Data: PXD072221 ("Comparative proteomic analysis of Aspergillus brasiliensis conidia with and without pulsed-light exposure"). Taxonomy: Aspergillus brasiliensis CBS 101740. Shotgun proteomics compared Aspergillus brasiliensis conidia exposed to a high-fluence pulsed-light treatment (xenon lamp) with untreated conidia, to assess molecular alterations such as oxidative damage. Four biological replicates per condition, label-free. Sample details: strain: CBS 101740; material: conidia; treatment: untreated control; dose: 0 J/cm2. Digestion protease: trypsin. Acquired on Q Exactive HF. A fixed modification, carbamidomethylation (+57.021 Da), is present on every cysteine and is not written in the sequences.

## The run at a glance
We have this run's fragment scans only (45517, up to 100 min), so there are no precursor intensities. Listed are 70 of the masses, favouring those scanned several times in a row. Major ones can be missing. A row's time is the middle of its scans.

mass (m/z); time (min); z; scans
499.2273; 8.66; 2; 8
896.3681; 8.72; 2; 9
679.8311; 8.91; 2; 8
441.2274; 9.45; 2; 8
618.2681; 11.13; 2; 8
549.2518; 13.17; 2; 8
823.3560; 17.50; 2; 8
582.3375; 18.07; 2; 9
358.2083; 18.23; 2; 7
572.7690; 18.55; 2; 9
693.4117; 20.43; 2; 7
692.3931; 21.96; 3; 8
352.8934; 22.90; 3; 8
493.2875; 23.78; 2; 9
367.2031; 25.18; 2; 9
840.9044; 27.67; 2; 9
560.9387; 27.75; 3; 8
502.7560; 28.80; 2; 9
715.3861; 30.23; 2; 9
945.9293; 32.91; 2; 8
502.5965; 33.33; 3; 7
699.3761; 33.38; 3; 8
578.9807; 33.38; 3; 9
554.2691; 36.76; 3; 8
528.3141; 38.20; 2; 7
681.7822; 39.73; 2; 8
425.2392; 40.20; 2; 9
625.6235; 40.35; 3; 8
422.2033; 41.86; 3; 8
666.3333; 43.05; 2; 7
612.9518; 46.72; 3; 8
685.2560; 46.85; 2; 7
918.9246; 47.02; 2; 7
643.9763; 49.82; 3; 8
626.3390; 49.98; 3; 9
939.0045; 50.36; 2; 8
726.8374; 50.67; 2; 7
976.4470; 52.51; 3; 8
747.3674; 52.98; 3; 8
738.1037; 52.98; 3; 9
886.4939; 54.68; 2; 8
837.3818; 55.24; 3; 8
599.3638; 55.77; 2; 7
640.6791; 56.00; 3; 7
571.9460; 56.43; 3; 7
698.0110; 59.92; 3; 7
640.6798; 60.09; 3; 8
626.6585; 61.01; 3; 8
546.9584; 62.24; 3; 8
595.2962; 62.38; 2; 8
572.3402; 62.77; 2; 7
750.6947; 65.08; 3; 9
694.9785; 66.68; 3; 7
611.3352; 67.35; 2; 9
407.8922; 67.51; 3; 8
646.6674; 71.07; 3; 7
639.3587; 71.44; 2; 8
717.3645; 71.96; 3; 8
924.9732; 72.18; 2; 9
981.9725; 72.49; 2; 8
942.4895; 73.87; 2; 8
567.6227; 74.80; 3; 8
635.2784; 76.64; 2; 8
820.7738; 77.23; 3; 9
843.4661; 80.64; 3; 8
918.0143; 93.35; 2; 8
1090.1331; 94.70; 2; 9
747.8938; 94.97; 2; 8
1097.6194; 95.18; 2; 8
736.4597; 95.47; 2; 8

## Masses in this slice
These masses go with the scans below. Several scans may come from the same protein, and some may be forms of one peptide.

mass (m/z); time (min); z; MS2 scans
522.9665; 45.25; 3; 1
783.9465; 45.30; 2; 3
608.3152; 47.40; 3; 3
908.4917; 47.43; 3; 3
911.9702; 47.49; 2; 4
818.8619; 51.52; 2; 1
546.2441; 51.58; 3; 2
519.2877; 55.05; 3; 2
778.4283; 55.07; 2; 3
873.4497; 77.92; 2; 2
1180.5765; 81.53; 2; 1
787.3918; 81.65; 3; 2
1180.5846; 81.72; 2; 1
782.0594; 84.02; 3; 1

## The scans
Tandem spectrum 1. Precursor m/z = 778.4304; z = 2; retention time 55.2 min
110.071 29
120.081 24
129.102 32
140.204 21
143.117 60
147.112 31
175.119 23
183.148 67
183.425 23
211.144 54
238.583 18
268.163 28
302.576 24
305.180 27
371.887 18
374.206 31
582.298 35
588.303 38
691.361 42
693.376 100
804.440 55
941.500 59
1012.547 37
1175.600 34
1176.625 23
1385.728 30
What it could be:
- GIPLYAHISDLAGTK	99%
Protein: Enolase (ASPBRDRAFT_129036, A0A1L9UGE4)
Interpreted peaks: immonium H = 110.071; y1-18 = 129.102; a2 = 143.117; y1 = 147.112; int(IP-28) = 183.148; int(IP) = 211.144; b3 = 268.163; y3 = 305.180; int(PLY) = 374.206; int(PLYAH) = 582.298; y11^2 = 588.303; y7 = 691.361; y13^2 = 693.376; y8 = 804.440; y9 = 941.500; y10 = 1012.547; y11 = 1175.600; y13 = 1385.728

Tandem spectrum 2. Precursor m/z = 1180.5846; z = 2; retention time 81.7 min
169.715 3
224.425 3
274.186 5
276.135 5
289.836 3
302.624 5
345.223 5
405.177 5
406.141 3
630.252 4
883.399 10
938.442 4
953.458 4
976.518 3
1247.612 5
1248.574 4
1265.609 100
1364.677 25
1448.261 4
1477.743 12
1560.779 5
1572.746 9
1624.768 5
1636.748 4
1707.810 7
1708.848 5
What it could be:
- LAFQEFM[+15.9949]IVPNTASSFSEGLR	90%
Protein: Enolase (ASPBRDRAFT_129036, A0A1L9UGE4)
Interpreted peaks: int(FQ) = 276.135; y3 = 345.223; int(FQE) = 405.177; b7 = 883.399; y9 = 953.458; y12-18 = 1247.612; y12-17 = 1248.574; y12 = 1265.609; y13 = 1364.677; y14 = 1477.743; y15 = 1624.768

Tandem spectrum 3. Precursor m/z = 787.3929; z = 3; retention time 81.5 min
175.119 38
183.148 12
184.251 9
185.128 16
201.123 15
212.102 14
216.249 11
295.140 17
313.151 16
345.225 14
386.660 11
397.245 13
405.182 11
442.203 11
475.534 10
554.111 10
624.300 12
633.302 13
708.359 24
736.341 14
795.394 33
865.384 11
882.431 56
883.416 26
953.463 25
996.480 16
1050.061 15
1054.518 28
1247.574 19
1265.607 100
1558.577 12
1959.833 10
The same neutral mass as scan 2, in a different charge state and at about the same time. Recurring here: scan 2's b7, y3, y9 and y12.
What it could be:
- LAFQEFM[+15.9949]IVPNTASSFSEGLR	99%
Protein: Enolase (ASPBRDRAFT_129036, A0A1L9UGE4)
Interpreted peaks: y1 = 175.119; b2 = 185.128; int(PN) = 212.102; int(PNT-18) = 295.140; int(PNT) = 313.151; y3 = 345.225; y12-18^2 = 624.300; y12^2 = 633.302; y6 = 708.359; y7 = 795.394; b7-18 = 865.384; y8 = 882.431; b7 = 883.416; y9 = 953.463; b8 = 996.480; y10 = 1054.518; y12 = 1265.607

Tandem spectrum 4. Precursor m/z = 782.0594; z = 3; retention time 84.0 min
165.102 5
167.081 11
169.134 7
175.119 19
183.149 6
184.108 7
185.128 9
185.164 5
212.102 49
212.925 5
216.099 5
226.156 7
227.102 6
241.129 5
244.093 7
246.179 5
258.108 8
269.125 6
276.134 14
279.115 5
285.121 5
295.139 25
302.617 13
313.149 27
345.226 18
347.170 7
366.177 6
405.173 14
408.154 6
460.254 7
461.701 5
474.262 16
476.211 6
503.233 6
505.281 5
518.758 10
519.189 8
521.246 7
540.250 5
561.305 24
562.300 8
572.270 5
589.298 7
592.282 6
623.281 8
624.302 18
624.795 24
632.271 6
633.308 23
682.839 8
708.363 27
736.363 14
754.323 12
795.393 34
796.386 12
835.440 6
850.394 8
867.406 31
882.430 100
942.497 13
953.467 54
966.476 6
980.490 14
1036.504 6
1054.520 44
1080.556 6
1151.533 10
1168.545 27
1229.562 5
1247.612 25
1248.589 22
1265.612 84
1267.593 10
Compared with scan 2, the neutral mass is about 16.00 Da lighter. Recurring here: that scan's y3, y9 and y12. Shifted by that mass: that scan's b7 to 867.406.
What it could be:
- LAFQEFMIVPNTASSFSEGLR	99%
Protein: Enolase (ASPBRDRAFT_129036, A0A1L9UGE4)
Interpreted peaks: y1 = 175.119; int(PN-28) = 184.108; b2 = 185.128; int(PN) = 212.102; int(NT) = 216.099; int(QE) = 258.108; int(FQ) = 276.134; int(FM) = 279.115; int(PNT-18) = 295.139; int(PNT) = 313.149; y3 = 345.226; int(AFQ) = 347.170; int(FQE) = 405.173; int(EFM) = 408.154; b4 = 460.254; y4 = 474.262; int(AFQE) = 476.211; y10-18^2 = 518.758; y5 = 561.305; b5-17 = 572.270; b5 = 589.298; y12-18^2 = 624.302; y12-17^2 = 624.795; y12^2 = 633.308; y13^2 = 682.839; y6 = 708.363; b6 = 736.363; y7 = 795.393; y15-17^2 = 796.386; b7-17 = 850.394; b7 = 867.406; y8 = 882.430; y9 = 953.467; b8 = 980.490; y10-18 = 1036.504; y10 = 1054.520; y11-17 = 1151.533; y11 = 1168.545; y12-18 = 1247.612; y12-17 = 1248.589; y12 = 1265.612

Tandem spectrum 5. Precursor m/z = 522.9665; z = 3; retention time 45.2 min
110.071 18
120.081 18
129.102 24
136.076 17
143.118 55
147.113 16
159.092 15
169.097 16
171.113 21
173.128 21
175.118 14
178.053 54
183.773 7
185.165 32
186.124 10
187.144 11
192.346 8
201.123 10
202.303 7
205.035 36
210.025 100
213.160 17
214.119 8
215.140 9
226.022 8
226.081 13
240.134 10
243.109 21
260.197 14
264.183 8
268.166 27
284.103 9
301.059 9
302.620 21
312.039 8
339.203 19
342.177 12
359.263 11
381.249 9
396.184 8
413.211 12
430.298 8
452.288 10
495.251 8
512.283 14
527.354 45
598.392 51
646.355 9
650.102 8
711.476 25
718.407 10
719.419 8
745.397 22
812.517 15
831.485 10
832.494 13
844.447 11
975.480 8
What it could be:
- AVQNVNETIAPAVIK	99%
Protein: Enolase (ASPBRDRAFT_129036, A0A1L9UGE4)
Interpreted peaks: y1-18 = 129.102; a2 = 143.118; y1 = 147.113; b2 = 171.113; int(APA) = 240.134; y2 = 260.197; y5^2 = 264.183; int(PAV) = 268.166; int(APAV) = 339.203; int(VQN) = 342.177; y3 = 359.263; int(PAVI) = 381.249; b4-17 = 396.184; b4 = 413.211; y4 = 430.298; b5-17 = 495.251; b5 = 512.283; y5 = 527.354; y6 = 598.392; y7 = 711.476; y8 = 812.517

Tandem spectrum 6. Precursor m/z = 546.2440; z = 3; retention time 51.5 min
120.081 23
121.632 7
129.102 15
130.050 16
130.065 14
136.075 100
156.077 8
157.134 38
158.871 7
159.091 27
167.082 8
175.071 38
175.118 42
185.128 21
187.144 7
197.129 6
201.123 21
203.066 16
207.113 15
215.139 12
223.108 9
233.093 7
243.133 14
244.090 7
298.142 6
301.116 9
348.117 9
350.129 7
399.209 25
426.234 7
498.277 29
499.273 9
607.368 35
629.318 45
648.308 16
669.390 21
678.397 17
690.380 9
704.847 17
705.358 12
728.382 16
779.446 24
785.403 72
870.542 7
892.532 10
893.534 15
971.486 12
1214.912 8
What it could be:
- DSYADNWGVMVSHR	99%
Protein: Enolase (ASPBRDRAFT_129036, A0A1L9UGE4)
Interpreted peaks: immonium Y = 136.075; immonium W = 159.091; a2 = 175.071; y1 = 175.118; b2 = 203.066; b3-18 = 348.117; y3 = 399.209; y4 = 498.277; y5 = 629.318; y6 = 728.382; y7 = 785.403; y8 = 971.486

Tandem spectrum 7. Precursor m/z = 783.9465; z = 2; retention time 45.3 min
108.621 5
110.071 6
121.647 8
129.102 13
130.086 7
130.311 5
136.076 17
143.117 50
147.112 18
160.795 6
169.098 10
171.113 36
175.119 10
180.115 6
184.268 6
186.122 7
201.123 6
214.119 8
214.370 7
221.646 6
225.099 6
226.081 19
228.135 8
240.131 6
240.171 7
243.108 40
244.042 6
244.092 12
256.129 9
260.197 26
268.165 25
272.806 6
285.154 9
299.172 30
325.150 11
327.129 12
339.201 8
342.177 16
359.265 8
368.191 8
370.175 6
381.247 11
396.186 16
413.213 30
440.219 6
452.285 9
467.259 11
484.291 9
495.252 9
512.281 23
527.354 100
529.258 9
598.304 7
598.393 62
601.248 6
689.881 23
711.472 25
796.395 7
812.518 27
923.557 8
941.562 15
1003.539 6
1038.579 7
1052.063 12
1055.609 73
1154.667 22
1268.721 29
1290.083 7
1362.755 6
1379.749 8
Same neutral mass as scan 5, at another charge and at about the same time. Recurring here: that scan's b5, y1, y2, y3, y5, y6, y7 and y8.
What it could be:
- AVQNVNETIAPAVIK	99%
Protein: Enolase (ASPBRDRAFT_129036, A0A1L9UGE4)
Interpreted peaks: y1-18 = 129.102; y1-17 = 130.086; a2 = 143.117; y1 = 147.112; int(AP) = 169.098; b2 = 171.113; int(NV-28) = 186.122; int(NV) = 214.119; int(NE-18) = 226.081; int(VQ) = 228.135; int(QN) = 243.108; int(NE) = 244.092; y2 = 260.197; int(PAV) = 268.165; b3 = 299.172; int(APAV) = 339.201; int(VQN) = 342.177; y3 = 359.265; int(PAVI) = 381.247; b4-17 = 396.186; b4 = 413.213; b5-17 = 495.252; b5 = 512.281; y5 = 527.354; y6 = 598.393; y13-18^2 = 689.881; y7 = 711.472; y8 = 812.518; y9-18 = 923.557; y9 = 941.562; y10-17 = 1038.579; y10 = 1055.609; y11 = 1154.667; y12 = 1268.721; y13-17 = 1379.749

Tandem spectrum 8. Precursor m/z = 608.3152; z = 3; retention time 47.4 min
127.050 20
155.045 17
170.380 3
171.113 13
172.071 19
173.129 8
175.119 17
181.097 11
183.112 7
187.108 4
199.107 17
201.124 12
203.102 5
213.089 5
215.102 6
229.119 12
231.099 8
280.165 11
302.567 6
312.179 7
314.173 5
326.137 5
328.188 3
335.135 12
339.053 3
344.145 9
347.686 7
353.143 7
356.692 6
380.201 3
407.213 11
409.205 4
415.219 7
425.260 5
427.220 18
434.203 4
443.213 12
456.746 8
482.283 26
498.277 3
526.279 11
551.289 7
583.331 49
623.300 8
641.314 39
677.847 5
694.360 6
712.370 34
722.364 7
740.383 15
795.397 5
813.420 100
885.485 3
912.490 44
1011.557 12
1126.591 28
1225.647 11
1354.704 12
What it could be:
- GNPTVEVDVVTETGLHR	99%
Protein: Enolase (ASPBRDRAFT_129036, A0A1L9UGE4)
Interpreted peaks: b2-17 = 155.045; int(GL) = 171.113; b2 = 172.071; int(TV-28) = 173.129; y1 = 175.119; int(PT-18) = 181.097; int(TV-18) = 183.112; int(VD-28) = 187.108; int(PT) = 199.107; int(TV) = 201.124; int(TE-28) = 203.102; int(TE-18) = 213.089; int(VD) = 215.102; int(VE) = 229.119; int(TE) = 231.099; y2 = 312.179; int(VDV) = 314.173; int(VEV) = 328.188; int(EVD) = 344.145; y6-18^2 = 347.686; b4-17 = 353.143; y6^2 = 356.692; y7^2 = 407.213; int(DVVT) = 415.219; y3 = 425.260; int(PTVE) = 427.220; int(VEVD) = 443.213; y8^2 = 456.746; y4 = 482.283; y15^3 = 551.289; y5 = 583.331; int(PTVEVD) = 641.314; y12^2 = 677.847; y6-18 = 694.360; y6 = 712.370; y7-18 = 795.397; y7 = 813.420; y8 = 912.490; y9 = 1011.557; y10 = 1126.591; y11 = 1225.647; y12 = 1354.704

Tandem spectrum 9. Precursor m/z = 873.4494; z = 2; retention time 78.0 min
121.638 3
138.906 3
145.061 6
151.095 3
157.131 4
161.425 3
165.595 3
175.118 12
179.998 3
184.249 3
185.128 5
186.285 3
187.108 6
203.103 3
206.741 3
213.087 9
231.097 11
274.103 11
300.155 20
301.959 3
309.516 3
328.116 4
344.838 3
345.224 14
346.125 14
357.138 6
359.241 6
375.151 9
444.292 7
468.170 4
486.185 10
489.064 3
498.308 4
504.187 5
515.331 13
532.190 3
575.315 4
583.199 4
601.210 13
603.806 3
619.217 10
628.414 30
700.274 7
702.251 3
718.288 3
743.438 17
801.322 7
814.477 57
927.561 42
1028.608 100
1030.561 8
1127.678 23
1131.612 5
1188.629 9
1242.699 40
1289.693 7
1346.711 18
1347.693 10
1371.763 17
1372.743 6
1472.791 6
What it could be:
- SGETEDVTIADIAVGLR	99%
Protein: Enolase (ASPBRDRAFT_129036, A0A1L9UGE4)
Interpreted peaks: b2 = 145.061; y1 = 175.118; int(IA) = 185.128; int(ET-28) = 203.103; int(ET-18) = 213.087; int(ET) = 231.097; b3 = 274.103; int(IAD) = 300.155; int(TED-18) = 328.116; y3 = 345.224; int(TED) = 346.125; b4-18 = 357.138; b4 = 375.151; y4 = 444.292; b5-18 = 486.185; y5-17 = 498.308; y5 = 515.331; b6-18 = 601.210; b6 = 619.217; y6 = 628.414; b7-18 = 700.274; b7 = 718.288; y7 = 743.438; b8-18 = 801.322; y8 = 814.477; y9 = 927.561; y10 = 1028.608; y11 = 1127.678; y12 = 1242.699; y14 = 1472.791

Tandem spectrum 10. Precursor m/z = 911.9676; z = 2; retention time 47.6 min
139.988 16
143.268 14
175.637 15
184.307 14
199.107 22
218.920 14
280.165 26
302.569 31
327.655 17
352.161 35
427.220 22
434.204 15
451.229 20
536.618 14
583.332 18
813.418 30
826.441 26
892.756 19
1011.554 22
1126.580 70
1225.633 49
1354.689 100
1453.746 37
Same neutral mass as scan 8, at another charge and at about the same time. Shared peaks include that scan's y5, y7, y9, y10, y11 and y12.
What it could be:
- GNPTVEVDVVTETGLHR	99%
Protein: Enolase (ASPBRDRAFT_129036, A0A1L9UGE4)
Interpreted peaks: int(PT) = 199.107; b4-18 = 352.161; int(PTVE) = 427.220; b5-18 = 451.229; y5 = 583.332; y7 = 813.418; y15^2 = 826.441; y9 = 1011.554; y10 = 1126.580; y11 = 1225.633; y12 = 1354.689; y13 = 1453.746

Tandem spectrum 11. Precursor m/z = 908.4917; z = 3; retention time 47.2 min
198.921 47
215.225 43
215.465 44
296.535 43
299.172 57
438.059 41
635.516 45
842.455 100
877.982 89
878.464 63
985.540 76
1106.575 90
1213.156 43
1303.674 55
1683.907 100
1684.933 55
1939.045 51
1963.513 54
Relative to scan 7, the neutral mass is about 1156.57 Da heavier. The peaks in common include scan 7's b3. Shifted by that mass: scan 7's y1 to 1303.674 (y11 here), y5 to 1683.907 (y15 here).
What it could be:
- AVQNVNETIAPAVIKENLDVKDQSK	60%
Protein: Enolase (ASPBRDRAFT_129036, A0A1L9UGE4), if the peptide is right
Interpreted peaks: b3 = 299.172; y15^2 = 842.455; y16^2 = 877.982; y20^2 = 1106.575; y22^2 = 1213.156; y11 = 1303.674; y15 = 1683.907

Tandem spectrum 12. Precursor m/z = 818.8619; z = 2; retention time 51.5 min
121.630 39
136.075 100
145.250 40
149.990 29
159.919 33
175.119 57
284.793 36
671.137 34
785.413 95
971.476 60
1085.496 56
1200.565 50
Same neutral mass as scan 6, at another charge and at about the same time. The peaks in common include that scan's y1, y7 and y8.
What it could be:
- DSYADNWGVMVSHR	90%
Protein: Enolase (ASPBRDRAFT_129036, A0A1L9UGE4)
Interpreted peaks: immonium Y = 136.075; y1 = 175.119; y7 = 785.413; y8 = 971.476; y10 = 1200.565

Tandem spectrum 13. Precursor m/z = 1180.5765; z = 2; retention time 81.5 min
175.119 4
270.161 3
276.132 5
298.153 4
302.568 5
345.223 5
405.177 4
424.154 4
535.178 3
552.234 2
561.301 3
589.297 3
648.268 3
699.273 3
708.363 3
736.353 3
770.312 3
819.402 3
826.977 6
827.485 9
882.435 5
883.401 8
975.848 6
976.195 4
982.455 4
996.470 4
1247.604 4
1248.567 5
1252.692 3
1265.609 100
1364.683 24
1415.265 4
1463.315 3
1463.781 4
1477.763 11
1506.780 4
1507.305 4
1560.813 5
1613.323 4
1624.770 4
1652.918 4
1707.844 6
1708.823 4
Same precursor as scan 2 and at about the same time. The peaks in common include scan 2's b7, y3, y12, y13, y14 and y15.
What it could be:
- LAFQEFM[+15.9949]IVPNTASSFSEGLR	90%
Protein: Enolase (ASPBRDRAFT_129036, A0A1L9UGE4)
Interpreted peaks: y1 = 175.119; int(FQ) = 276.132; y3 = 345.223; int(FQE) = 405.177; int(EFM[+15.9949]) = 424.154; y5 = 561.301; b5 = 589.297; y6 = 708.363; b6 = 736.353; b7-64 = 819.402; y8 = 882.435; b7 = 883.401; b8 = 996.470; y12-18 = 1247.604; y12-17 = 1248.567; y12 = 1265.609; y13 = 1364.683; y14 = 1477.763; y15 = 1624.770

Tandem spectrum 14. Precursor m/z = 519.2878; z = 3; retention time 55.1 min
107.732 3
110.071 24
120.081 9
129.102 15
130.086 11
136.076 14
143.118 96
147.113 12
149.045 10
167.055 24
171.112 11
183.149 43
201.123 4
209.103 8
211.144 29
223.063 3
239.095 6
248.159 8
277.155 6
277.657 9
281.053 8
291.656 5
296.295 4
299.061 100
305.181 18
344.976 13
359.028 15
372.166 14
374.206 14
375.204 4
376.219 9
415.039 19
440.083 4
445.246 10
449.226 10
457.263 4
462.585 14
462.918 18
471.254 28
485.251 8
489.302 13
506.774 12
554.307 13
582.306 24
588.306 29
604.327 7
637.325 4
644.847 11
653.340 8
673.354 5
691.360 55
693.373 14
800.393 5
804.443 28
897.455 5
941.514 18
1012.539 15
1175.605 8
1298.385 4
Same neutral mass as scan 1, at another charge and at about the same time. Recurring here: that scan's y1, y3, y7, y8, y10, y11, y11^2 and y13^2.
What it could be:
- GIPLYAHISDLAGTK	99%
Protein: Enolase (ASPBRDRAFT_129036, A0A1L9UGE4)
Interpreted peaks: immonium H = 110.071; y1-18 = 129.102; y1-17 = 130.086; immonium Y = 136.076; a2 = 143.118; y1 = 147.113; b2 = 171.112; int(IP-28) = 183.149; int(IS) = 201.123; int(AH) = 209.103; int(IP) = 211.144; y2 = 248.159; int(LY) = 277.155; y3 = 305.181; int(YAH) = 372.166; int(PLY) = 374.206; y4 = 376.219; int(PLYA) = 445.246; y13^3 = 462.585; y13^3 iso1 = 462.918; y9^2 = 471.254; int(LYAH) = 485.251; y5 = 489.302; y10^2 = 506.774; int(PLYAH) = 582.306; y11^2 = 588.306; y6 = 604.327; y12^2 = 644.847; y7-18 = 673.354; y7 = 691.360; y13^2 = 693.373; y8 = 804.443; y10 = 1012.539; y11 = 1175.605

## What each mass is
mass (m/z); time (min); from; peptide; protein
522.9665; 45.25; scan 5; AVQNVNETIAPAVIK; Enolase (A0A1L9UGE4)
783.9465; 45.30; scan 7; AVQNVNETIAPAVIK; Enolase (A0A1L9UGE4)
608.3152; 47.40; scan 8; GNPTVEVDVVTETGLHR; Enolase (A0A1L9UGE4)
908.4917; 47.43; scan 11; AVQNVNETIAPAVIKENLDVKDQSK (uncertain); Enolase (A0A1L9UGE4), if the peptide is right
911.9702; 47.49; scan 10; GNPTVEVDVVTETGLHR; Enolase (A0A1L9UGE4)
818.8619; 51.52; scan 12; DSYADNWGVMVSHR; Enolase (A0A1L9UGE4)
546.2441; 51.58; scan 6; DSYADNWGVMVSHR; Enolase (A0A1L9UGE4)
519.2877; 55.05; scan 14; GIPLYAHISDLAGTK; Enolase (A0A1L9UGE4)
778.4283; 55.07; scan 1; GIPLYAHISDLAGTK; Enolase (A0A1L9UGE4)
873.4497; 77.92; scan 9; SGETEDVTIADIAVGLR; Enolase (A0A1L9UGE4)
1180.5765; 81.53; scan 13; LAFQEFM[+15.9949]IVPNTASSFSEGLR; Enolase (A0A1L9UGE4)
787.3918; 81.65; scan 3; LAFQEFM[+15.9949]IVPNTASSFSEGLR; Enolase (A0A1L9UGE4)
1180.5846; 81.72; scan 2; LAFQEFM[+15.9949]IVPNTASSFSEGLR; Enolase (A0A1L9UGE4)
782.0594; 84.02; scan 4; LAFQEFMIVPNTASSFSEGLR; Enolase (A0A1L9UGE4)

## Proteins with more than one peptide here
- Scans 1, 2, 3, 4, 5, 6, 7, 8, 9, 10, 12, 13 and 14: 6 peptides of Enolase (ASPBRDRAFT_129036, A0A1L9UGE4). These scans cover residues 16-32, 65-79, 127-141, 164-184 and 363-393 of its 438 residues. Scan 11 may belong here too.